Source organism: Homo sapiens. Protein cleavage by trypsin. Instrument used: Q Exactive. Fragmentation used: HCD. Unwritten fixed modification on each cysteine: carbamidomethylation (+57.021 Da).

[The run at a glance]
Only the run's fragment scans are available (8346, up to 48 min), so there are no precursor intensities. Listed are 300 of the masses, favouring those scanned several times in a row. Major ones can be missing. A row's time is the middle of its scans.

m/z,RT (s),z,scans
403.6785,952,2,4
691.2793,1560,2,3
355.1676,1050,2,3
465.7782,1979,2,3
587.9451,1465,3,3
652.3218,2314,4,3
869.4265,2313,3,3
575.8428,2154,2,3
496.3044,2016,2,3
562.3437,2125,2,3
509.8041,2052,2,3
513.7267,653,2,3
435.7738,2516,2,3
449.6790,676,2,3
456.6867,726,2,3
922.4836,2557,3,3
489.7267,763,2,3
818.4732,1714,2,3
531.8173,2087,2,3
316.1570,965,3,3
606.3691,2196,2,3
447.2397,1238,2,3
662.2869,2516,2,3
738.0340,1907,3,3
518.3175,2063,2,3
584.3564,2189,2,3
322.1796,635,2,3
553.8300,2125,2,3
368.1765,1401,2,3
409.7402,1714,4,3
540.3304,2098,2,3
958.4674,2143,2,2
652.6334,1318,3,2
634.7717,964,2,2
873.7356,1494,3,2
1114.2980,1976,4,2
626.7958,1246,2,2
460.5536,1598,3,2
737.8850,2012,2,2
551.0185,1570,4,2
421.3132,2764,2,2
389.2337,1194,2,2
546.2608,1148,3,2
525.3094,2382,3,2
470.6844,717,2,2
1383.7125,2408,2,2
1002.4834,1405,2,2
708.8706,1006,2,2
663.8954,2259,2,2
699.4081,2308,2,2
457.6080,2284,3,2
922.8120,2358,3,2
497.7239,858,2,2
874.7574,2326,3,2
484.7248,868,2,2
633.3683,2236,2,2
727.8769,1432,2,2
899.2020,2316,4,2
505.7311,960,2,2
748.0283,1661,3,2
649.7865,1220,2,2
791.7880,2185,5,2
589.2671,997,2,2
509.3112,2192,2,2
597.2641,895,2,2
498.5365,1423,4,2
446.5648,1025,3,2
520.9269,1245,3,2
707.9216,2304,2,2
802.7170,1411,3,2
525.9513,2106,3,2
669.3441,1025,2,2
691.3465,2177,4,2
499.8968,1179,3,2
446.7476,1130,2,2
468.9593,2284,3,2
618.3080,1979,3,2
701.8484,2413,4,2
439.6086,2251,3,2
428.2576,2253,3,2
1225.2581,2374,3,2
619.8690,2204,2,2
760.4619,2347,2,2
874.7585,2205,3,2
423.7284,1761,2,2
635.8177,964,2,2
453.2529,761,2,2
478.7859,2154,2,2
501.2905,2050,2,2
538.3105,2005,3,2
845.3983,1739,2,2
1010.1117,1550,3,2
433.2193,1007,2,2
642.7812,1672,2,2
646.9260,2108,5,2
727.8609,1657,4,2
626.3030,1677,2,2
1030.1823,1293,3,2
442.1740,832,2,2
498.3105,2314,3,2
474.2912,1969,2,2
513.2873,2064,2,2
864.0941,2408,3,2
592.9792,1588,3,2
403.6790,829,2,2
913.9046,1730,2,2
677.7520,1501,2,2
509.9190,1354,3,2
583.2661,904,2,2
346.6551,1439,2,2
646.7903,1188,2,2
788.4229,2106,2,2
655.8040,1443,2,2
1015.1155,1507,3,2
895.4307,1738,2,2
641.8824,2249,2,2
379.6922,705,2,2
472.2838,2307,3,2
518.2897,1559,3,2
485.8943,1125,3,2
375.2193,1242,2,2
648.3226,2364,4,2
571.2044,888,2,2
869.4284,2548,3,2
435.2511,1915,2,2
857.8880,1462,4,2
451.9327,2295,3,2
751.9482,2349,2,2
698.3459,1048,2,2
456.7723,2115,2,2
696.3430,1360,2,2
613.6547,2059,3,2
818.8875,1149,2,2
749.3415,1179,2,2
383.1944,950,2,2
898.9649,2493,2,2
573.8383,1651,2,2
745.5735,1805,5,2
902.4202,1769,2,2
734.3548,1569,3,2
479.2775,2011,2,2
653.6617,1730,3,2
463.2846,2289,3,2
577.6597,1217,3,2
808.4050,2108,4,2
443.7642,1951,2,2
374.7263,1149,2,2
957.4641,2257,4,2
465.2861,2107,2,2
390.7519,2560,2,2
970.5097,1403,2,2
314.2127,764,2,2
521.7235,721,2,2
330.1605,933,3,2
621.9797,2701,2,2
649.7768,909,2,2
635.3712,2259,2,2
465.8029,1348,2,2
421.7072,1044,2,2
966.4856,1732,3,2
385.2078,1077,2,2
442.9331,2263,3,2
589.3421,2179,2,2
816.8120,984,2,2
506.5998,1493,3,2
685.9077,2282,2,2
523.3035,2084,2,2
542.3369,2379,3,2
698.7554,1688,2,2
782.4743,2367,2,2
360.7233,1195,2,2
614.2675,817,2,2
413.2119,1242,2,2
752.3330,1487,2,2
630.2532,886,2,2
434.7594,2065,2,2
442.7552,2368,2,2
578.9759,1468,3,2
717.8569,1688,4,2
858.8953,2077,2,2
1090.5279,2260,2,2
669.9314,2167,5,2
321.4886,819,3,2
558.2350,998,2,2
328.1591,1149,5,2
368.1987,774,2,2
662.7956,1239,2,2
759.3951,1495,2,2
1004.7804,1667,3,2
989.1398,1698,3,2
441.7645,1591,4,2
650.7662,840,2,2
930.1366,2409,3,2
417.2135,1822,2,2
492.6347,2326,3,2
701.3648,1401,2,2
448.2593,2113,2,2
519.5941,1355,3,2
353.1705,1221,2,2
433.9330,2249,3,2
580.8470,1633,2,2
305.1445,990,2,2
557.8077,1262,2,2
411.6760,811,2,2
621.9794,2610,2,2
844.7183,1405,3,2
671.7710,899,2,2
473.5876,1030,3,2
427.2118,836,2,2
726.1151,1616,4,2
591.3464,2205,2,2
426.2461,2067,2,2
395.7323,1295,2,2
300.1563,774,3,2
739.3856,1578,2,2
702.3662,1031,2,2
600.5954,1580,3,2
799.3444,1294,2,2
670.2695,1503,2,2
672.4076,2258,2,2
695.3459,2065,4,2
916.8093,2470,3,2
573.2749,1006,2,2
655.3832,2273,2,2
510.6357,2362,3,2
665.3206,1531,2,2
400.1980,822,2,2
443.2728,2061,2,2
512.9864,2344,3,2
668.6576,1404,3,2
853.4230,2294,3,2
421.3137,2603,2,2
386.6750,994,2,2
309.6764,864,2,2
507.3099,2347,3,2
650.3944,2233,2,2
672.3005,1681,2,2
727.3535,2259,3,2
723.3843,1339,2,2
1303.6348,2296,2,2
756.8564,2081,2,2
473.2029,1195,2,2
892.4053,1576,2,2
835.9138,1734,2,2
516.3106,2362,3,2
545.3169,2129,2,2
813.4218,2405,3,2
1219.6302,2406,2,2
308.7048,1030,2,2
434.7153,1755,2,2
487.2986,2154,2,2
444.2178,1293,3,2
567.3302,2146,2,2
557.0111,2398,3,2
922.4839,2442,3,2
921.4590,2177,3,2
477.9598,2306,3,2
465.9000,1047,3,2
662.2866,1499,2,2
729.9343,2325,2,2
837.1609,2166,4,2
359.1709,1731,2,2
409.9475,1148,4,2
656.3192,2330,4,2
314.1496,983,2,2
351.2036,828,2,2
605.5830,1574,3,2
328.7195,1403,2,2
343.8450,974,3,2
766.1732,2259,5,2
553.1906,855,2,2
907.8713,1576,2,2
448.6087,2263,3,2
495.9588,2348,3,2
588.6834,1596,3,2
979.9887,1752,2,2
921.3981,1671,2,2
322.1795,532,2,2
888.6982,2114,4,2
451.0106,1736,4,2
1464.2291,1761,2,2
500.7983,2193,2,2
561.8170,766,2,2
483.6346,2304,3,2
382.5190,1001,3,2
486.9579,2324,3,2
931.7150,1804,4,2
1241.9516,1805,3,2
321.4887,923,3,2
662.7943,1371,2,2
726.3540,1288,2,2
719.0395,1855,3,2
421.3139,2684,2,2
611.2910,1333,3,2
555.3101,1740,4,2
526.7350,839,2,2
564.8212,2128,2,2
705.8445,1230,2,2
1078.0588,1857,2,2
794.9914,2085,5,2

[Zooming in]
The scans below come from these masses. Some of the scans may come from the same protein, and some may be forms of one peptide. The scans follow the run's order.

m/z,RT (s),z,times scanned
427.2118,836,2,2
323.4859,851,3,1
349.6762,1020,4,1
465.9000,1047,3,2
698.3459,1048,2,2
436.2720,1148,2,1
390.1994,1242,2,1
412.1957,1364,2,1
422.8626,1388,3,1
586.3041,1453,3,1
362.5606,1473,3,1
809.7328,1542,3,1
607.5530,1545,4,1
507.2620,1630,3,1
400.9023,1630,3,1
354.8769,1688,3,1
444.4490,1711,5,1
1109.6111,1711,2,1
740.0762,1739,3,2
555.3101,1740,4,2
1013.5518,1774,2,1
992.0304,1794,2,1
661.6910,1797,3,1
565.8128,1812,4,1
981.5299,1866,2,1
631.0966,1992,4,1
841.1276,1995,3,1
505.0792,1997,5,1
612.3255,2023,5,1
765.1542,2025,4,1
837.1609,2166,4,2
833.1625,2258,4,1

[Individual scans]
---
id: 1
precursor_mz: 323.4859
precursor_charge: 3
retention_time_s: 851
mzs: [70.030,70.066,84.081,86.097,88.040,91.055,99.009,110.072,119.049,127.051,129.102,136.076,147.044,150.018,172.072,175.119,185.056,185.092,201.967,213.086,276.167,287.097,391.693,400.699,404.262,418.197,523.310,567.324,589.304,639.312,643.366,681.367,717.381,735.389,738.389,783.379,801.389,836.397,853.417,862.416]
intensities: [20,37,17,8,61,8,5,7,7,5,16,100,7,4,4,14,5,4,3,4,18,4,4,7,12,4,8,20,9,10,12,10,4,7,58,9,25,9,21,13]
Marked peaks:
175.12	y1
276.17	y2
404.26	y3
567.32	y4
681.37	y5
738.39	y6
853.42	y7
836.40	y7-NH3
88.04	a1
172.07	internal GN
287.10	internal DGN
84.08	Imm-K-NH3
136.08	Imm-Y
Sequences that fit:
  DDGNYKTR 0.99
Source protein: Green fluorescent protein (GFP, P42212, Aequorea victoria)

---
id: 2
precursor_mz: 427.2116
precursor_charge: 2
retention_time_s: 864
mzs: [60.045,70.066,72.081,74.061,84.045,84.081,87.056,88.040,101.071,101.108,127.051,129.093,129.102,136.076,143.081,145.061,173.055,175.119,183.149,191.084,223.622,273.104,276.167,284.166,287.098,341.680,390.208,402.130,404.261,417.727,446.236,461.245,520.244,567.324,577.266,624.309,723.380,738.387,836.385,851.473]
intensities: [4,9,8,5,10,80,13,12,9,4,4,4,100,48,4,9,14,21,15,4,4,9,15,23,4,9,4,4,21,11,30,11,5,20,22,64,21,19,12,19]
Against scan 1, the neutral mass is about 115.03 Da lighter. Recurring here: scan 1's y1, y2, y3, y4 and y6.
Marked peaks:
175.12	y1
276.17	y2
404.26	y3
567.32	y4
284.17	y4++
738.39	y6
173.06	b2
287.10	b3
88.04	a1
145.06	a2
74.06	Imm-T
84.08	Imm-K-NH3
87.06	Imm-N
101.11	Imm-K
136.08	Imm-Y
Sequences that fit:
  DGNYKTR 0.99
Source protein: Green fluorescent protein (GFP, P42212, Aequorea victoria)

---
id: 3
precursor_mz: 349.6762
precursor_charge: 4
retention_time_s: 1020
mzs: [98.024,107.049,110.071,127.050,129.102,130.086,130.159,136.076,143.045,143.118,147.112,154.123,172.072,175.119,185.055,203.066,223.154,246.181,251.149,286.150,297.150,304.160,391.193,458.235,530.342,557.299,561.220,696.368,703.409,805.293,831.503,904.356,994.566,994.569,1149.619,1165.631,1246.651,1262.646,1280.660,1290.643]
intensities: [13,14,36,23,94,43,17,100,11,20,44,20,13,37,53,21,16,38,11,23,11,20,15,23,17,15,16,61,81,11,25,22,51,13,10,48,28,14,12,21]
Relative to scan 1, this peptide measures about 427.24 Da heavier. Moved by the same mass: scan 1's y2 to 703.41 (y6 here), y3 to 831.50 (y7 here), y4 to 994.57 (y8 here), y6 to 1165.63 (y10 here), y7 to 1280.66 (y11 here).
Marked peaks:
147.11	y1
246.18	y2
703.41	y6
831.50	y7
994.57	y8
1165.63	y10
1280.66	y11
129.10	y1-H2O
130.09	y1-NH3
1262.65	y11-H2O
203.07	a2
458.24	internal TRAE
136.08	Imm-Y
Sequences that fit:
  DDGNYKTRAEVK 0.99
Source protein: Green fluorescent protein (GFP, P42212, Aequorea victoria)

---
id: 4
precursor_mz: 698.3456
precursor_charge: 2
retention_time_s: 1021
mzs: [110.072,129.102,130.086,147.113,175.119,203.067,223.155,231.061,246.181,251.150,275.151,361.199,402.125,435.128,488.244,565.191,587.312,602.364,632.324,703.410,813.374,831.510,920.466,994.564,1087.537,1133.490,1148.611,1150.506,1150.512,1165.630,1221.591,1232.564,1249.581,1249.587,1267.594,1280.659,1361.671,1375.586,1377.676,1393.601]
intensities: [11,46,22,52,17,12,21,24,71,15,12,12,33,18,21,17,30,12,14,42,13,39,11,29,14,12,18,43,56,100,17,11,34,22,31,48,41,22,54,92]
The same neutral mass as scan 3, in a different charge state and at about the same time. The peaks in common include scan 3's y1, y2, y6, y7, y8, y10 and y11.
Marked peaks:
147.11	y1
246.18	y2
602.36	y5
703.41	y6
831.51	y7
994.56	y8
1165.63	y10
1280.66	y11
231.06	b2
402.13	b4
565.19	b5
1150.51	b10
1249.58	b11
129.10	y1-H2O
130.09	y1-NH3
1148.61	y10-NH3
632.32	y11-NH3++
1133.49	b10-NH3
1232.56	b11-NH3
203.07	a2
1221.59	a11
Sequences that fit:
  DDGNYKTRAEVK 0.99
Source protein: Green fluorescent protein (GFP, P42212, Aequorea victoria)

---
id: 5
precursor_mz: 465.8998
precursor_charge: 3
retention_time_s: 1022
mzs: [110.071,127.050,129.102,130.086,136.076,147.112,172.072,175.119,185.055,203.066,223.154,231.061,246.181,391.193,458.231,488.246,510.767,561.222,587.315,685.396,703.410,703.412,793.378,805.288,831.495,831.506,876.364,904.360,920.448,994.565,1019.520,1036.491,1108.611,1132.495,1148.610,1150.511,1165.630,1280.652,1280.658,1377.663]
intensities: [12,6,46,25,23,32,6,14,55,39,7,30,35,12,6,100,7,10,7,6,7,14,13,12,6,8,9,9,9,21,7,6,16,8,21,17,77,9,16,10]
The same neutral mass as scan 4, in a different charge state and at about the same time. Shared peaks include scan 4's b10, y1, y2, y6, y7, y8, y10 and y11.
Marked peaks:
147.11	y1
246.18	y2
703.41	y6
831.51	y7
994.57	y8
1108.61	y9
1165.63	y10
1280.66	y11
231.06	b2
1150.51	b10
129.10	y1-H2O
130.09	y1-NH3
685.40	y6-H2O
1148.61	y10-NH3
1132.50	b10-H2O
203.07	a2
172.07	internal GN
136.08	Imm-Y
Sequences that fit:
  DDGNYKTRAEVK 0.99
Source protein: Green fluorescent protein (GFP, P42212, Aequorea victoria)

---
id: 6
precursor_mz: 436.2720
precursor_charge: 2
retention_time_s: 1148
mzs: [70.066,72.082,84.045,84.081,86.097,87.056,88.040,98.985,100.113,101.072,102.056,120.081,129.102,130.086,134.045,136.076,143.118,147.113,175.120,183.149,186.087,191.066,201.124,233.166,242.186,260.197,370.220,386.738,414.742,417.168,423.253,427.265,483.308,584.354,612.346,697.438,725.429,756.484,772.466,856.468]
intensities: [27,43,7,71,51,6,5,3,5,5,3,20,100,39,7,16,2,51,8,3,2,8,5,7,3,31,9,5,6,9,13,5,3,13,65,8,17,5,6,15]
Marked peaks:
147.11	y1
260.20	y2
772.47	y6
386.74	y6++
370.22	b3
483.31	b4
612.35	b5
725.43	b6
129.10	y1-H2O
130.09	y1-NH3
242.19	y2-H2O
584.35	a5
697.44	a6
427.27	prec-H2O++
72.08	Imm-V
84.05	Imm-E-H2O
84.08	Imm-K-NH3
86.10	Imm-L/I
87.06	Imm-N
102.06	Imm-E
Sequences that fit:
  VNRIELK 0.98
Source protein: Green fluorescent protein (GFP, P42212, Aequorea victoria)

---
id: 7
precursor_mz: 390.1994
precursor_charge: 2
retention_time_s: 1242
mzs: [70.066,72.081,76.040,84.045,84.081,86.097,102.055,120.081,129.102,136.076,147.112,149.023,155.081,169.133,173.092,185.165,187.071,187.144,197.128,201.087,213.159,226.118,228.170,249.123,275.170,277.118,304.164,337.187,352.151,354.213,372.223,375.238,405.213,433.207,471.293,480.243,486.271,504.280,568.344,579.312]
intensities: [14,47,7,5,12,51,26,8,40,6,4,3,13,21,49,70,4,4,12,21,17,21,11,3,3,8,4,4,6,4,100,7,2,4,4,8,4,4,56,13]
Marked peaks:
76.04	y1
352.15	y3
480.24	y4
579.31	y5
201.09	b2
187.07	y2-H2O
173.09	a2
375.24	internal VKF
405.21	internal KFE
504.28	internal EVKF
72.08	Imm-V
84.05	Imm-E-H2O
84.08	Imm-K-NH3
102.06	Imm-E
120.08	Imm-F
Sequences that fit:
  AEVKFEG 0.70
  something unlisted 0.30
Source protein: Green fluorescent protein (GFP, P42212, Aequorea victoria), if the peptide is right

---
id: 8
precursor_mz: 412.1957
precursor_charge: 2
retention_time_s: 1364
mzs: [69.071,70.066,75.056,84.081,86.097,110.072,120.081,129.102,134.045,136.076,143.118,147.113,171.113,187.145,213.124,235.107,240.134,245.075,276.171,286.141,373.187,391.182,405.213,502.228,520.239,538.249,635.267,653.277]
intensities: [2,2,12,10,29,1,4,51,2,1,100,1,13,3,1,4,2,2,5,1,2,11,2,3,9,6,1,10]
Marked peaks:
134.05	y1
391.18	y3
538.25	y4
653.28	y5
171.11	b2
286.14	b3
245.08	y2-H2O
520.24	y4-H2O
635.27	y5-H2O
143.12	a2
276.17	internal FK
405.21	internal FKE
84.08	Imm-K-NH3
86.10	Imm-L/I
120.08	Imm-F
Sequences that fit:
  GIDFKED 0.95
Source protein: Green fluorescent protein (GFP, P42212, Aequorea victoria)

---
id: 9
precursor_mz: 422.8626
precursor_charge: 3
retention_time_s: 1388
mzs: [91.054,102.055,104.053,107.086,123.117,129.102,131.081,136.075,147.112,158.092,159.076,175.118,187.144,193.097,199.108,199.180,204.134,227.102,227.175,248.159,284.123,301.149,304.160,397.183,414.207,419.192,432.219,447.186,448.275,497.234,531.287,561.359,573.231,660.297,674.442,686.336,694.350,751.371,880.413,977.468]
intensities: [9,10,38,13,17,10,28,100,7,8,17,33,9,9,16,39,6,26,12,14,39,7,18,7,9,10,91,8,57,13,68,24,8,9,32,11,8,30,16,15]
Marked peaks:
175.12	y1
304.16	y2
432.22	y3
531.29	y4
694.35	y5
751.37	y6
880.41	y7
977.47	y8
159.08	b2
573.23	b6
158.09	y1-NH3
414.21	y3-H2O
131.08	a2
199.11	internal PE-CO
227.10	internal PE
284.12	internal PEG
447.19	internal PEGY
102.06	Imm-E
104.05	Imm-M
136.08	Imm-Y
Sequences that fit:
  SAMPEGYVQER 0.99
Source protein: Green fluorescent protein (GFP, P42212, Aequorea victoria)

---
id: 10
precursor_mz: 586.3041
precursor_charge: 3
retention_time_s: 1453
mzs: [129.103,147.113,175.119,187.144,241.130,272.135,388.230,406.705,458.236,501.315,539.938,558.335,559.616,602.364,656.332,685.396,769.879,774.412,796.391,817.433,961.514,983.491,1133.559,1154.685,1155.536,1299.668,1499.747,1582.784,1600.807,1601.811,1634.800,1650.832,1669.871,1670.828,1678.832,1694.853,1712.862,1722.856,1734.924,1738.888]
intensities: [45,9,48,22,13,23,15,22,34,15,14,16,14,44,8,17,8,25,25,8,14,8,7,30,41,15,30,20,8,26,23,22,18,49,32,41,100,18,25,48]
Marked peaks:
175.12	y1
388.23	y3
501.32	y4
602.36	y5
796.39	y7
1299.67	y11
1499.75	y13
458.24	b4
685.40	b6
961.51	b8
1155.54	b10
1582.78	b14
272.14	y2-NH3
241.13	b2-NH3
Sequences that fit:
  TRAEVKFEGDTLVNR with a sodium ion in place of a proton (+21.982 Da) (unlocalised) 0.90
Source protein: Green fluorescent protein (GFP, P42212, Aequorea victoria)

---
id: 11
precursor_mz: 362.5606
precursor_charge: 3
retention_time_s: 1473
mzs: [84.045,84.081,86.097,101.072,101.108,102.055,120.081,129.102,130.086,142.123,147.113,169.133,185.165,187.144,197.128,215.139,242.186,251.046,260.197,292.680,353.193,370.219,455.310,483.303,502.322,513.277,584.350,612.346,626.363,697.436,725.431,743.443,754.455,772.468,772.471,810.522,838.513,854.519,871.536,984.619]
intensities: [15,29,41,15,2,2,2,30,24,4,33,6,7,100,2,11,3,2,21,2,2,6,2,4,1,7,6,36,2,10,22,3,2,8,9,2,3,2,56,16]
Compared with scan 6, this peptide measures about 214.13 Da heavier. The peaks in common include scan 6's y1, y2 and y6. Shifted by that mass: scan 6's b3 to 584.35 (b5 here), b4 to 697.44 (b6 here).
Marked peaks:
147.11	y1
260.20	y2
502.32	y4
772.47	y6
871.54	y7
984.62	y8
215.14	b2
584.35	b5
292.68	b5++
697.44	b6
129.10	y1-H2O
130.09	y1-NH3
242.19	y2-H2O
754.46	y6-H2O
197.13	b2-H2O
187.14	a2
370.22	internal VNR
483.30	internal LVNR
513.28	internal NRIE
84.05	Imm-E-H2O
84.08	Imm-K-NH3
86.10	Imm-L/I
101.11	Imm-K
102.06	Imm-E
Sequences that fit:
  TLVNRIELK 0.99
Source protein: Green fluorescent protein (GFP, P42212, Aequorea victoria)

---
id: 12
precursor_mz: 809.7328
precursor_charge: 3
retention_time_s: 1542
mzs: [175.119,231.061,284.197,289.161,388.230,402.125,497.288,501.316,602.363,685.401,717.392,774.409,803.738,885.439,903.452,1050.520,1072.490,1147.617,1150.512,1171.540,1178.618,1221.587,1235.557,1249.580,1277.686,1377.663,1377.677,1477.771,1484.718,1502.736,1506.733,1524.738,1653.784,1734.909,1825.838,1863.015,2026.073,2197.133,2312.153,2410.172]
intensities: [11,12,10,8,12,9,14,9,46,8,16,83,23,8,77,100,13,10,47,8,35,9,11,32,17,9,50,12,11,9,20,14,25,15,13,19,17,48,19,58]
Compared with scan 5, this peptide measures about 1031.50 Da heavier. Shared peaks include that scan's b2 and b10. Shifted by that mass: that scan's y1 to 1178.62 (y10 here), y2 to 1277.69 (y11 here), y6 to 1734.91 (y15 here), y7 to 1863.02 (y16 here), y8 to 2026.07 (y17 here).
Marked peaks:
175.12	y1
289.16	y2
388.23	y3
501.32	y4
602.36	y5
717.39	y6
774.41	y7
903.45	y8
1050.52	y9
1178.62	y10
1277.69	y11
1477.77	y13
1734.91	y15
1863.02	y16
2026.07	y17
2197.13	y19
2312.15	y20
231.06	b2
402.13	b4
1150.51	b10
1249.58	b11
1377.68	b12
1524.74	b13
1653.78	b14
1825.84	b16
885.44	y8-H2O
1506.73	b13-H2O
1221.59	a11
803.74	prec-H2O+++
Sequences that fit:
  DDGNYKTRAEVKFEGDTLVNR 0.99
Source protein: Green fluorescent protein (GFP, P42212, Aequorea victoria)

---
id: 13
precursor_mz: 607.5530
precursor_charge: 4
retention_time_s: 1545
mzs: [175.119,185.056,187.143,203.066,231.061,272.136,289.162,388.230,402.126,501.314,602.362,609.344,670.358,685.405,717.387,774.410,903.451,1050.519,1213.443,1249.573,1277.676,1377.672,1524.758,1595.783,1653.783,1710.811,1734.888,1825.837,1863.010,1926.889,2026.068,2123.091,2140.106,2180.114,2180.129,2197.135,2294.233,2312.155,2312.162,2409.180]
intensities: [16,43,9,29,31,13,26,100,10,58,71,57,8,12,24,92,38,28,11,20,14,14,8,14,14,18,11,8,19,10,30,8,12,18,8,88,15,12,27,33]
The same neutral mass as scan 12, at another charge and at about the same time. Shared peaks include that scan's y7, y8, y9, y11, y16, y17, y19 and y20.
Marked peaks:
175.12	y1
289.16	y2
388.23	y3
501.31	y4
602.36	y5
717.39	y6
774.41	y7
903.45	y8
1050.52	y9
1277.68	y11
1863.01	y16
2026.07	y17
2140.11	y18
2197.14	y19
2312.16	y20
231.06	b2
402.13	b4
1249.57	b11
1377.67	b12
1653.78	b14
1710.81	b15
1825.84	b16
1926.89	b17
272.14	y2-NH3
2123.09	y18-NH3
2180.11	y19-NH3
203.07	a2
Sequences that fit:
  DDGNYKTRAEVKFEGDTLVNR 0.99
Source protein: Green fluorescent protein (GFP, P42212, Aequorea victoria)

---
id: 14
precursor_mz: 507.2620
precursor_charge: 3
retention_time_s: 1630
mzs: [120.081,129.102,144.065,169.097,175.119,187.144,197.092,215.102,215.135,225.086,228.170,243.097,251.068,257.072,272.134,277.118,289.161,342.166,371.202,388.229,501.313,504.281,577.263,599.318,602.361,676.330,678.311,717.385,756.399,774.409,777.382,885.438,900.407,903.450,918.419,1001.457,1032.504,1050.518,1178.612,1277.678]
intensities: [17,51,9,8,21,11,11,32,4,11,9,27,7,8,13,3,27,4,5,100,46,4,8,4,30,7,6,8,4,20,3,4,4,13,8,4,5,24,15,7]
Against scan 12, the neutral mass is about 907.41 Da lighter. Shared peaks include that scan's y4, y5, y6, y7, y8, y9, y10 and y11. Moved by the same mass: that scan's b10 to 243.10 (b2 here), b11 to 342.17 (b3 here), b16 to 918.42 (b8 here).
Marked peaks:
175.12	y1
289.16	y2
388.23	y3
501.31	y4
602.36	y5
717.39	y6
774.41	y7
903.45	y8
1050.52	y9
1178.61	y10
1277.68	y11
243.10	b2
342.17	b3
918.42	b8
272.13	y2-NH3
371.20	y3-NH3
756.40	y7-H2O
885.44	y8-H2O
1032.50	y9-H2O
225.09	b2-H2O
599.32	b5-H2O
900.41	b8-H2O
1001.46	b9-H2O
215.10	a2
228.17	internal VK
277.12	internal FE
504.28	internal EVKF
120.08	Imm-F
Sequences that fit:
  [Acetyl]-AEVKFEGDTLVNR 0.99
Source protein: Green fluorescent protein (GFP, P42212, Aequorea victoria)

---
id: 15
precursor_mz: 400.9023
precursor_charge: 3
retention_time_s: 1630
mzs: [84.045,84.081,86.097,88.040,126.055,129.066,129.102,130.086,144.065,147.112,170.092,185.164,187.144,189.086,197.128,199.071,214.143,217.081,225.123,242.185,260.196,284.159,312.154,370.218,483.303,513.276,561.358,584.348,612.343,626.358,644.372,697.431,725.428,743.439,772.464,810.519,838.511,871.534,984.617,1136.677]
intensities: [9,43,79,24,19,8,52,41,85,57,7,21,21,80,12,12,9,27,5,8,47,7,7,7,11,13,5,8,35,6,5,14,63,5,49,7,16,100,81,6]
Compared with scan 11, this peptide measures about 115.03 Da heavier. Recurring here: scan 11's y1, y2, y6, y7 and y8.
Marked peaks:
147.11	y1
260.20	y2
772.46	y6
871.53	y7
984.62	y8
217.08	b2
129.10	y1-H2O
130.09	y1-NH3
242.19	y2-H2O
199.07	b2-H2O
312.15	b3-H2O
88.04	a1
189.09	a2
370.22	internal VNR
483.30	internal LVNR
513.28	internal NRIE
84.05	Imm-E-H2O
84.08	Imm-K-NH3
86.10	Imm-L/I
Sequences that fit:
  DTLVNRIELK 0.99
Source protein: Green fluorescent protein (GFP, P42212, Aequorea victoria)

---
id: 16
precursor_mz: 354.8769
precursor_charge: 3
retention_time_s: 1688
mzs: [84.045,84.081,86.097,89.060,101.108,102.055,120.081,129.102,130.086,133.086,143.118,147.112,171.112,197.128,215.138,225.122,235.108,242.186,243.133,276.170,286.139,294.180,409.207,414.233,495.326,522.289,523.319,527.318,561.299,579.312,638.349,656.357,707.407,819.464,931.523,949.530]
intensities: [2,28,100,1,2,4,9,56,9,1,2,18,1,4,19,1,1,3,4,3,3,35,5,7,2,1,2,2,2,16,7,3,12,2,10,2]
Marked peaks:
147.11	y1
294.18	y2
409.21	y3
522.29	y4
579.31	y5
707.41	y6
949.53	y8
243.13	b2
129.10	y1-H2O
130.09	y1-NH3
276.17	y2-H2O
561.30	y5-H2O
931.52	y8-H2O
225.12	b2-H2O
523.32	b5-H2O
215.14	a2
143.12	internal GI-CO
171.11	internal GI
242.19	internal LK
286.14	internal GID
414.23	internal KGID
84.05	Imm-E-H2O
84.08	Imm-K-NH3
86.10	Imm-L/I
101.11	Imm-K
102.06	Imm-E
120.08	Imm-F
Sequences that fit:
  IELKGIDFK 0.99
Source protein: Green fluorescent protein (GFP, P42212, Aequorea victoria)

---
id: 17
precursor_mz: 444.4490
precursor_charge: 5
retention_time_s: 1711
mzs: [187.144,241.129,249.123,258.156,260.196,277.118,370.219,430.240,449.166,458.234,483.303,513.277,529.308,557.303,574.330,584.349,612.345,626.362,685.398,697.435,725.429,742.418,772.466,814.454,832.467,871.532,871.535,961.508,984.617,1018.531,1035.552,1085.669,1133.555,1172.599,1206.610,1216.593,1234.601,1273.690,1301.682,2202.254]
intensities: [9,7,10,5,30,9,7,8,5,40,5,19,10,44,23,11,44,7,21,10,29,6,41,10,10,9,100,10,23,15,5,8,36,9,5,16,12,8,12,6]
Compared with scan 15, this peptide measures about 1017.52 Da heavier. Recurring here: scan 15's y2, y6, y7 and y8. Moved by the same mass: that scan's b2 to 1234.60 (b11 here).
Marked peaks:
260.20	y2
772.47	y6
871.54	y7
984.62	y8
1085.67	y9
258.16	b2
458.23	b4
557.30	b5
685.40	b6
832.47	b7
961.51	b8
1018.53	b9
1133.56	b10
1234.60	b11
241.13	b2-NH3
814.45	b7-H2O
1216.59	b11-H2O
430.24	a4
529.31	a5
1206.61	a11
249.12	internal FE-CO
277.12	internal FE
370.22	internal VNR
449.17	internal FEGD
483.30	internal LVNR
513.28	internal NRIE
Sequences that fit:
  TRAEVKFEGDTLVNRIELK 0.99
Source protein: Green fluorescent protein (GFP, P42212, Aequorea victoria)

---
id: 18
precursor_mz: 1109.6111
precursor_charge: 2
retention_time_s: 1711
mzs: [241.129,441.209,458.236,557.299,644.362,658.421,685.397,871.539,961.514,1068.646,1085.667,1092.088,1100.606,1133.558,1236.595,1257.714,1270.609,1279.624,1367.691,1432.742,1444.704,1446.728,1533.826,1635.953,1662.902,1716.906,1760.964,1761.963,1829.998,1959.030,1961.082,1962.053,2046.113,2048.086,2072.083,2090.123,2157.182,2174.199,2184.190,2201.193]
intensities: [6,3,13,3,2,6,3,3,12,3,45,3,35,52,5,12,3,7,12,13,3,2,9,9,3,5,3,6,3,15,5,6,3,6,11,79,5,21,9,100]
The same neutral mass as scan 17, at another charge and at about the same time. Recurring here: that scan's b4, b5, b6, b8, b10, y7 and y9.
Marked peaks:
658.42	y5
871.54	y7
1085.67	y9
1257.71	y11
1533.83	y13
1760.96	y15
1961.08	y17
458.24	b4
557.30	b5
685.40	b6
961.51	b8
1133.56	b10
1716.91	b15
1830.00	b16
1959.03	b17
2072.08	b18
1068.65	y9-NH3
241.13	b2-NH3
441.21	b4-NH3
1100.61	prec-H2O++
Sequences that fit:
  TRAEVKFEGDTLVNRIELK 0.99
Source protein: Green fluorescent protein (GFP, P42212, Aequorea victoria)

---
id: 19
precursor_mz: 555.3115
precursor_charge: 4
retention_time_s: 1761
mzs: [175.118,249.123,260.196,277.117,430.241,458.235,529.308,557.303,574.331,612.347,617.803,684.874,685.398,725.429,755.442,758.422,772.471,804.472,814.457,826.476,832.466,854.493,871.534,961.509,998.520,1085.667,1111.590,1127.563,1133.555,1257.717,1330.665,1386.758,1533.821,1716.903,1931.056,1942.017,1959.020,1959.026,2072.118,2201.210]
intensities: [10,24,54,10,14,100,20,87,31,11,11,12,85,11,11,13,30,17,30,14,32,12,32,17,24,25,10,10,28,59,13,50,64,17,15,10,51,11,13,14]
The same neutral mass as scan 17, in a different charge state. Recurring here: scan 17's b6, b7, b8, b10, y2, y6, y7 and y9.
Marked peaks:
260.20	y2
772.47	y6
871.53	y7
1085.67	y9
1257.72	y11
1386.76	y12
1533.82	y13
458.24	b4
557.30	b5
685.40	b6
832.47	b7
961.51	b8
1133.56	b10
617.80	b11++
1716.90	b15
1959.03	b17
2072.12	b18
755.44	y6-NH3
684.87	y12-H2O++
814.46	b7-H2O
1330.67	b12-NH3
1942.02	b17-NH3
430.24	a4
529.31	a5
804.47	a7
249.12	internal FE-CO
277.12	internal FE
Sequences that fit:
  TRAEVKFEGDTLVNRIELK 0.98
Source protein: Green fluorescent protein (GFP, P42212, Aequorea victoria)

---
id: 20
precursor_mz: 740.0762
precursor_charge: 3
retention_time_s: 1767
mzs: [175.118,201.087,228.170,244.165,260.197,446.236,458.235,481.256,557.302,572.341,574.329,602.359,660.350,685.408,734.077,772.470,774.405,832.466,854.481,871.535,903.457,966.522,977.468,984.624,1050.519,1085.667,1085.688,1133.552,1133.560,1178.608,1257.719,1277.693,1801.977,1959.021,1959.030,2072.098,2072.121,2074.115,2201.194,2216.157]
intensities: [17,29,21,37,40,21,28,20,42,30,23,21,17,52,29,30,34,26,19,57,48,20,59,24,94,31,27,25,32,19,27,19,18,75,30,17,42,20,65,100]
Same neutral mass as scan 18, at another charge. Recurring here: scan 18's b5, b6, b10, b17, b18, y7, y9 and y11.
Marked peaks:
260.20	y2
772.47	y6
871.54	y7
984.62	y8
1085.67	y9
1257.72	y11
458.24	b4
557.30	b5
685.41	b6
832.47	b7
481.26	b8++
1133.56	b10
1959.03	b17
2072.12	b18
734.08	prec-H2O+++
Sequences that fit:
  TRAEVKFEGDTLVNRIELK 0.99
Source protein: Green fluorescent protein (GFP, P42212, Aequorea victoria)

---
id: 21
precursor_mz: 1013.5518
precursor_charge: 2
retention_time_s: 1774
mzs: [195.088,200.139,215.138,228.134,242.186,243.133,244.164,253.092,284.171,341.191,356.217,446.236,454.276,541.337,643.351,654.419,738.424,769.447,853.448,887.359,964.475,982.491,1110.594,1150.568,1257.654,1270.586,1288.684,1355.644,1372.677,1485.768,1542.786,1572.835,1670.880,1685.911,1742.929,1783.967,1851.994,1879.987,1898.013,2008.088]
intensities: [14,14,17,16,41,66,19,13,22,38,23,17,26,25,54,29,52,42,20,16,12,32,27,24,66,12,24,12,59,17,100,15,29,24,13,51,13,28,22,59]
Against scan 16, the neutral mass is about 963.48 Da heavier. Shared peaks include scan 16's b2. Shifted by that mass: that scan's y1 to 1110.59 (y10 here), y2 to 1257.65 (y11 here), y3 to 1372.68 (y12 here), y4 to 1485.77 (y13 here), y5 to 1542.79 (y14 here).
Marked peaks:
284.17	y2
341.19	y3
454.28	y4
738.42	y7
853.45	y8
982.49	y9
1110.59	y10
1257.65	y11
1372.68	y12
1485.77	y13
1542.79	y14
1670.88	y15
1783.97	y16
243.13	b2
356.22	b3
541.34	b5
654.42	b6
769.45	b7
1288.68	b11
1572.84	b14
1685.91	b15
1742.93	b16
1879.99	b17
964.48	y9-H2O
1355.64	y12-NH3
215.14	a2
1851.99	a17
195.09	internal GH
200.14	internal NI-CO
228.13	internal NI
242.19	internal LK
Sequences that fit:
  IELKGIDFKEDGNILGHK 0.99
Source protein: Green fluorescent protein (GFP, P42212, Aequorea victoria)

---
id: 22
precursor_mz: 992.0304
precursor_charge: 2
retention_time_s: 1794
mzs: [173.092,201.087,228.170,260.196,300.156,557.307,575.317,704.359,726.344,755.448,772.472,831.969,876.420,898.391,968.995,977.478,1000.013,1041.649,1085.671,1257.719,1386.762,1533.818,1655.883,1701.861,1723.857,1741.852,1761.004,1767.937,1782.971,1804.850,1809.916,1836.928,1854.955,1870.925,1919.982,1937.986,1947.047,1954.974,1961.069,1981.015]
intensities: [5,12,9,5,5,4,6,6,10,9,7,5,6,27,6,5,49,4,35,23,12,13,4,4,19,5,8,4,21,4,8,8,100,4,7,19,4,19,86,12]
Relative to scan 20, this peptide measures about 235.16 Da lighter. The peaks in common include scan 20's y2, y6, y9 and y11. Shifted by that mass: scan 20's b10 to 898.39 (b8 here), b17 to 1723.86 (b15 here), b18 to 1836.93 (b16 here).
Marked peaks:
260.20	y2
772.47	y6
1085.67	y9
1257.72	y11
1782.97	y15
201.09	b2
300.16	b3
575.32	b5
726.34	b6
898.39	b8
1723.86	b15
1836.93	b16
755.45	y6-NH3
557.31	b5-H2O
173.09	a2
Sequences that fit:
  AEVKFEGDTLVNRIELK with a sodium ion in place of a proton (+21.982 Da) (unlocalised) 0.90
Source protein: Green fluorescent protein (GFP, P42212, Aequorea victoria)

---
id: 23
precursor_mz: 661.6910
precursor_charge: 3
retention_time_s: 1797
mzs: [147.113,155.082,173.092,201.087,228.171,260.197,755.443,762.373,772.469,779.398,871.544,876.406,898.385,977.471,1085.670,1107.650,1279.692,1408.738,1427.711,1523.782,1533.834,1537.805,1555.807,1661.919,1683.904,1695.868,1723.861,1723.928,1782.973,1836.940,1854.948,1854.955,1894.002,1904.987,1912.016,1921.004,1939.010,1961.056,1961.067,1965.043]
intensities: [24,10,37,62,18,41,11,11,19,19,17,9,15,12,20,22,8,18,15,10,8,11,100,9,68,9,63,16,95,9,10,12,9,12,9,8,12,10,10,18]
The same neutral mass as scan 22, in a different charge state and at about the same time. A modification may sit on another residue here, which would move the fragments between the two sites. Shared peaks include that scan's b2, b8, b15, b16, y2, y6, y9 and y15.
Marked peaks:
147.11	y1
260.20	y2
772.47	y6
1085.67	y9
1279.69	y11
1408.74	y12
1555.81	y13
1683.90	y14
1782.97	y15
1912.02	y16
201.09	b2
898.39	b8
1723.86	b15
1836.94	b16
755.44	y6-NH3
1537.81	y13-H2O
1894.00	y16-H2O
173.09	a2
1695.87	a15
228.17	internal VK
Sequences that fit:
  AEVKFEGDTLVNRIELK with a sodium ion in place of a proton (+21.982 Da) (unlocalised) 0.90
Source protein: Green fluorescent protein (GFP, P42212, Aequorea victoria)

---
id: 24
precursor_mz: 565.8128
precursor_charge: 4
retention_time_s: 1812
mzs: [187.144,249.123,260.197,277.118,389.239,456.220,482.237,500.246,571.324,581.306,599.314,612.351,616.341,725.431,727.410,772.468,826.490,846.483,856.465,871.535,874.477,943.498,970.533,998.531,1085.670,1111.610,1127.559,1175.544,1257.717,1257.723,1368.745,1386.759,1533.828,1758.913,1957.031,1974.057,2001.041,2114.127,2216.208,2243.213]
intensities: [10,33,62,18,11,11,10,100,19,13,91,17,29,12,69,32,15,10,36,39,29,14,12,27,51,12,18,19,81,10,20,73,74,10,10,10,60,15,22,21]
Relative to scan 19, this peptide measures about 42.01 Da heavier. Shared peaks include scan 19's y2, y6, y7, y9, y11, y12 and y13. Moved by the same mass: that scan's b4 to 500.25, b5 to 599.31, b6 to 727.41, b7 to 874.48, b15 to 1758.91.
Marked peaks:
260.20	y2
389.24	y3
772.47	y6
871.54	y7
1085.67	y9
1257.72	y11
1386.76	y12
1533.83	y13
500.25	b4
599.31	b5
727.41	b6
874.48	b7
1758.91	b15
2001.04	b17
2114.13	b18
1368.75	y12-H2O
482.24	b4-H2O
581.31	b5-H2O
856.47	b7-H2O
571.32	a5
846.48	a7
249.12	internal FE-CO
277.12	internal FE
Sequences that fit:
  [Acetyl]-TRAEVKFEGDTLVNRIELK 0.99
Source protein: Green fluorescent protein (GFP, P42212, Aequorea victoria)

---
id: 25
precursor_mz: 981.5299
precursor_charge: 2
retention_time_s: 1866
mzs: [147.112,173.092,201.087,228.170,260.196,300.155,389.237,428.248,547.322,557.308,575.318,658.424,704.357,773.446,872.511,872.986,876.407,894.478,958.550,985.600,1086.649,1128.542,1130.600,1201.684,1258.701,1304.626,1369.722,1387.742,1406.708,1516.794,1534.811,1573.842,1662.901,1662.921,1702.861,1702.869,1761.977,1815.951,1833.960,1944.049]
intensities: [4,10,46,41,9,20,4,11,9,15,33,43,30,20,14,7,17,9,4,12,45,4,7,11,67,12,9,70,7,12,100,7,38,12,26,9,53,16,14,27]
Compared with scan 22, this peptide measures about 21.00 Da lighter. The peaks in common include that scan's b2, b3, b5 and y2. Moved by the same mass: scan 22's b15 to 1702.86, b16 to 1815.95, y15 to 1761.98.
Marked peaks:
147.11	y1
260.20	y2
389.24	y3
658.42	y5
773.45	y6
872.51	y7
985.60	y8
1086.65	y9
1201.68	y10
1258.70	y11
1387.74	y12
1534.81	y13
1662.90	y14
1761.98	y15
201.09	b2
300.16	b3
428.25	b4
575.32	b5
704.36	b6
876.41	b8
1304.63	b12
1702.86	b15
1815.95	b16
1369.72	y12-H2O
1516.79	y13-H2O
872.99	y15-NH3++
557.31	b5-H2O
173.09	a2
547.32	a5
228.17	internal VK
Sequences that fit:
  AEVKFEGDTLVN[Deamidated]RIELK 0.99
Source protein: Green fluorescent protein (GFP, P42212, Aequorea victoria)

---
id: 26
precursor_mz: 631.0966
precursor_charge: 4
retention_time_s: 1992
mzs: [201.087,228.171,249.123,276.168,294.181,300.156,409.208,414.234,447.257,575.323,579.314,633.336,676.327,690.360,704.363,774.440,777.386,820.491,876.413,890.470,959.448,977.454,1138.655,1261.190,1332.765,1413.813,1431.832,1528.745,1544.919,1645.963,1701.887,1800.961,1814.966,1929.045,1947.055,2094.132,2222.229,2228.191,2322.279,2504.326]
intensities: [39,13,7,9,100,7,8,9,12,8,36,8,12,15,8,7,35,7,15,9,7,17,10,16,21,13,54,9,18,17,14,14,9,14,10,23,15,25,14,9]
Against scan 16, this peptide measures about 1458.75 Da heavier. Recurring here: that scan's y2, y3 and y5. Moved by the same mass: scan 16's b2 to 1701.89 (b15 here).
Marked peaks:
294.18	y2
409.21	y3
579.31	y5
820.49	y7
1332.77	y11
1431.83	y12
1544.92	y13
1645.96	y14
1947.06	y17
2094.13	y18
2222.23	y19
774.44	y20+++
201.09	b2
300.16	b3
575.32	b5
704.36	b6
876.41	b8
977.45	b9
1701.89	b15
1814.97	b16
2228.19	b20
276.17	y2-H2O
1413.81	y12-H2O
1929.05	y17-H2O
959.45	b9-H2O
1261.19	prec++
228.17	internal VK
414.23	internal KGID
Sequences that fit:
  AEVKFEGDTLVNRIELKGIDFK 0.99
Source protein: Green fluorescent protein (GFP, P42212, Aequorea victoria)

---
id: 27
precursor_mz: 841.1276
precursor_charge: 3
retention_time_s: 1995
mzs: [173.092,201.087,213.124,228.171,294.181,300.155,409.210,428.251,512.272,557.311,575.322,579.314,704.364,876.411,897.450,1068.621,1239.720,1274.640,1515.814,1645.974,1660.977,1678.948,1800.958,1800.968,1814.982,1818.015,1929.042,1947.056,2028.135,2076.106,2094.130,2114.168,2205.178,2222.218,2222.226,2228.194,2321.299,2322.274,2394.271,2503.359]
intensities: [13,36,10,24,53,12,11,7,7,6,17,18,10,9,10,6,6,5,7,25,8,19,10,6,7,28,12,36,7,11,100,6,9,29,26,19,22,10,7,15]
Same neutral mass as scan 26, in a different charge state and at about the same time. Recurring here: that scan's b20, y2, y3, y5, y14, y17, y18 and y19.
Marked peaks:
294.18	y2
409.21	y3
579.31	y5
1645.97	y14
1818.02	y16
1947.06	y17
2094.13	y18
2222.22	y19
2321.30	y20
201.09	b2
300.16	b3
428.25	b4
575.32	b5
704.36	b6
876.41	b8
1814.98	b16
2228.19	b20
1929.04	y17-H2O
2076.11	y18-H2O
2205.18	y19-NH3
557.31	b5-H2O
173.09	a2
228.17	internal VK
Sequences that fit:
  AEVKFEGDTLVNRIELKGIDFK 0.90
Source protein: Green fluorescent protein (GFP, P42212, Aequorea victoria)

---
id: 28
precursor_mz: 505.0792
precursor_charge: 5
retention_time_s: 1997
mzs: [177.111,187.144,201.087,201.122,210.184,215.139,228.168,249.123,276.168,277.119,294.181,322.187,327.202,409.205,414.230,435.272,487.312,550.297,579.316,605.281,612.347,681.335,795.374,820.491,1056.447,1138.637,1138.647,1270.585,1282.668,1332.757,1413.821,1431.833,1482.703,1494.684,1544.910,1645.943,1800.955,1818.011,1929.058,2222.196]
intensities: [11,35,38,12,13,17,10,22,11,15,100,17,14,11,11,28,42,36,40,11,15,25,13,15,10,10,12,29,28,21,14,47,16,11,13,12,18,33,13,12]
The same neutral mass as scan 27, at another charge and at about the same time. Shared peaks include scan 27's b2, y2, y3, y5, y14, y16 and y19.
Marked peaks:
294.18	y2
409.21	y3
579.32	y5
820.49	y7
1332.76	y11
1431.83	y12
1544.91	y13
1645.94	y14
1818.01	y16
2222.20	y19
201.09	b2
276.17	y2-H2O
1413.82	y12-H2O
1800.96	y16-NH3
1929.06	y17-H2O
187.14	internal TL-CO
215.14	internal TL
228.17	internal VK
249.12	internal FE-CO
277.12	internal FE
327.20	internal LVN
414.23	internal KGID
Sequences that fit:
  AEVKFEGDTLVNRIELKGIDFK 0.99
Source protein: Green fluorescent protein (GFP, P42212, Aequorea victoria)

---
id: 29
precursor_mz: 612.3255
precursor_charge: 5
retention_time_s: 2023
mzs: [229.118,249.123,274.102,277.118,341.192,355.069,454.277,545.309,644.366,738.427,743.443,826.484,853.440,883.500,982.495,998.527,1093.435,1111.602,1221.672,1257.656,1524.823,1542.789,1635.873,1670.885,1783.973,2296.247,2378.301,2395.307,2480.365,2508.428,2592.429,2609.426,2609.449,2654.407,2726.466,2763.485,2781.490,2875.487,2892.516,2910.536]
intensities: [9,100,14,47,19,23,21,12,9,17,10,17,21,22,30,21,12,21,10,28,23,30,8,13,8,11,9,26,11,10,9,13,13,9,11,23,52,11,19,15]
Compared with scan 21, the neutral mass is about 1031.50 Da heavier. Shared peaks include scan 21's y3, y4, y7, y9, y11, y14, y15 and y16.
Marked peaks:
341.19	y3
454.28	y4
738.43	y7
982.50	y9
1257.66	y11
1542.79	y14
1670.89	y15
1783.97	y16
2296.25	y20
2395.31	y21
2609.45	y23
2781.49	y25
2910.54	y26
277.12	b2
2378.30	y21-NH3
2592.43	y23-NH3
2763.49	y25-H2O
2892.52	y26-H2O
249.12	a2
229.12	internal ID
274.10	internal GDT
Sequences that fit:
  FEGDTLVNRIELKGIDFKEDGNILGHK 0.99
Source protein: Green fluorescent protein (GFP, P42212, Aequorea victoria)

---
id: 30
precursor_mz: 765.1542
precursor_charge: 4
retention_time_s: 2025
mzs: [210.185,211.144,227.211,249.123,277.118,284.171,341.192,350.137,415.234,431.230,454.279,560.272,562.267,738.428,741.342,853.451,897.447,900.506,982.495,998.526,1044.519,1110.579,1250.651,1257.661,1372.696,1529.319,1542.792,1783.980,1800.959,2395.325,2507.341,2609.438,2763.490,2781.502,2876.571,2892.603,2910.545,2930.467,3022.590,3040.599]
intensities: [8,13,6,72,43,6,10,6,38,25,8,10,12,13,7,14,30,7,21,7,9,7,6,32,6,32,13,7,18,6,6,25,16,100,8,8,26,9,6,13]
Same neutral mass as scan 29, at another charge and at about the same time. Recurring here: that scan's y9, y11, y14, y16, y21, y23, y25 and y26.
Marked peaks:
284.17	y2
341.19	y3
454.28	y4
738.43	y7
853.45	y8
982.50	y9
1110.58	y10
1257.66	y11
1372.70	y12
1542.79	y14
1783.98	y16
2395.33	y21
2609.44	y23
2781.50	y25
2910.55	y26
277.12	b2
1800.96	b16
2763.49	y25-H2O
249.12	a2
Sequences that fit:
  FEGDTLVNRIELKGIDFKEDGNILGHK 0.99
Source protein: Green fluorescent protein (GFP, P42212, Aequorea victoria)

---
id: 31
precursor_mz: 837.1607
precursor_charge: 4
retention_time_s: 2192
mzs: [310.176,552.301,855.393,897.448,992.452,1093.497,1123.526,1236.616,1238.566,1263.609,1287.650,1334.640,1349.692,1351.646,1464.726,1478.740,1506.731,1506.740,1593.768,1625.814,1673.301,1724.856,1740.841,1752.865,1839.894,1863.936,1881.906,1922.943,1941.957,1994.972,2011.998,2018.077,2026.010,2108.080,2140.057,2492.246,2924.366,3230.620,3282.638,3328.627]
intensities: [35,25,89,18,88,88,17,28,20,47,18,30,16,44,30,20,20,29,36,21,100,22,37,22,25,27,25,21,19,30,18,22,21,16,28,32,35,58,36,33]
Marked peaks:
310.18	y2
552.30	y4
1093.50	y9
1263.61	y11
1334.64	y12
1506.73	y14
1752.87	y16
1881.91	y17
1994.97	y18
2108.08	y19
3230.62	y28
855.39	b7
992.45	b8
1238.57	b10
1351.65	b11
1464.73	b12
1593.77	b13
1740.84	b14
1839.89	b15
2012.00	b17
2140.06	b19
1287.65	b11-CH4SO
1922.94	b16-H2O
Sequences that fit:
  DPNEKRDHM[Oxidation]VLLEFVTAAGITHGMDELYK 0.98
Source protein: Green fluorescent protein (GFP, P42212, Aequorea victoria)

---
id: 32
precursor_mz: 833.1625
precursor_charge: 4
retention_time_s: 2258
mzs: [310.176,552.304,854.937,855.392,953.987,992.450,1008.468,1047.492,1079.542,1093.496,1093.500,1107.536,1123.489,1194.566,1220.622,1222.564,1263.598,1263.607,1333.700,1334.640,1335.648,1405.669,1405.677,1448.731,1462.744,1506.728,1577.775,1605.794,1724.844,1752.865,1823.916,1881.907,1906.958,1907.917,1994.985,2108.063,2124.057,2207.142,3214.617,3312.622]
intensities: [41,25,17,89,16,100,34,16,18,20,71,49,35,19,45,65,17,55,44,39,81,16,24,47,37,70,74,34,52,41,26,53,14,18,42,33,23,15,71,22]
Against scan 31, the neutral mass is about 15.99 Da lighter. Shared peaks include that scan's y9, y11, y12, y14, y16, y17, y18 and y19. Shifted by that mass: scan 31's b10 to 1222.56, b11 to 1335.65, b12 to 1448.73, b13 to 1577.78, b14 to 1724.84.
Marked peaks:
310.18	y2
552.30	y4
1093.50	y9
1263.61	y11
1334.64	y12
1405.68	y13
1506.73	y14
1605.79	y15
1752.87	y16
1881.91	y17
1994.99	y18
2108.06	y19
2207.14	y20
3214.62	y28
855.39	b7
992.45	b8
1123.49	b9
1222.56	b10
1335.65	b11
1448.73	b12
1577.78	b13
1724.84	b14
1823.92	b15
2124.06	b19
1906.96	b16-H2O
1907.92	b16-NH3
1194.57	a10
Sequences that fit:
  DPNEKRDHMVLLEFVTAAGITHGMDELYK 0.99
Source protein: Green fluorescent protein (GFP, P42212, Aequorea victoria)

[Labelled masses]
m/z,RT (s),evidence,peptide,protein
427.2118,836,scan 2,DGNYKTR,GFP
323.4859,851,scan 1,DDGNYKTR,GFP
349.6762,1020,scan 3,DDGNYKTRAEVK,GFP
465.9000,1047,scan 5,DDGNYKTRAEVK,GFP
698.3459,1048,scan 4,DDGNYKTRAEVK,GFP
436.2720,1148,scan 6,VNRIELK,GFP
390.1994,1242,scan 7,AEVKFEG (uncertain),"GFP, if the peptide is right"
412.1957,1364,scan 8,GIDFKED,GFP
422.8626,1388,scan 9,SAMPEGYVQER,GFP
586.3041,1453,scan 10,"TRAEVKFEGDTLVNR, carrying a sodium ion in place of a proton (+21.982 Da) at an undetermined site",GFP
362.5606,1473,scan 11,TLVNRIELK,GFP
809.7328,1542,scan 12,DDGNYKTRAEVKFEGDTLVNR,GFP
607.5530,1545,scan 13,DDGNYKTRAEVKFEGDTLVNR,GFP
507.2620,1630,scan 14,[Acetyl]-AEVKFEGDTLVNR,GFP
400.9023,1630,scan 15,DTLVNRIELK,GFP
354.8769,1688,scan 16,IELKGIDFK,GFP
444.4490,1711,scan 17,TRAEVKFEGDTLVNRIELK,GFP
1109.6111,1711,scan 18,TRAEVKFEGDTLVNRIELK,GFP
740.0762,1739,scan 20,TRAEVKFEGDTLVNRIELK,GFP
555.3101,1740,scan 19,TRAEVKFEGDTLVNRIELK,GFP
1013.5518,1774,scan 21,IELKGIDFKEDGNILGHK,GFP
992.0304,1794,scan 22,AEVKFEGDTLVNRIELK + a sodium ion in place of a proton (+21.982 Da) (site open),GFP
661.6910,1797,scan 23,"AEVKFEGDTLVNRIELK plus a sodium ion in place of a proton (+21.982 Da), site not determined",GFP
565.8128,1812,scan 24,[Acetyl]-TRAEVKFEGDTLVNRIELK,GFP
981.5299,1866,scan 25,AEVKFEGDTLVN[Deamidated]RIELK,GFP
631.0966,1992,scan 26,AEVKFEGDTLVNRIELKGIDFK,GFP
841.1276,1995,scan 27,AEVKFEGDTLVNRIELKGIDFK,GFP
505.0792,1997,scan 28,AEVKFEGDTLVNRIELKGIDFK,GFP
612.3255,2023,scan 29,FEGDTLVNRIELKGIDFKEDGNILGHK,GFP
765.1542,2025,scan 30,FEGDTLVNRIELKGIDFKEDGNILGHK,GFP
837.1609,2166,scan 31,DPNEKRDHM[Oxidation]VLLEFVTAAGITHGMDELYK,GFP
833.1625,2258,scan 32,DPNEKRDHMVLLEFVTAAGITHGMDELYK,GFP

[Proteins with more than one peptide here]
- Scans 1, 2, 3, 4, 5, 6, 8, 9, 10, 11, 12, 13, 14, 15, 16, 17, 18, 19, 20, 21, 22, 23, 24, 25, 26, 27, 28, 29, 30, 31 and 32: 18 peptides of Green fluorescent protein (GFP, P42212, Aequorea victoria). These scans cover residues 86-96, 102-140 and 210-238 of its 238 residues. Scan 7 may belong here too.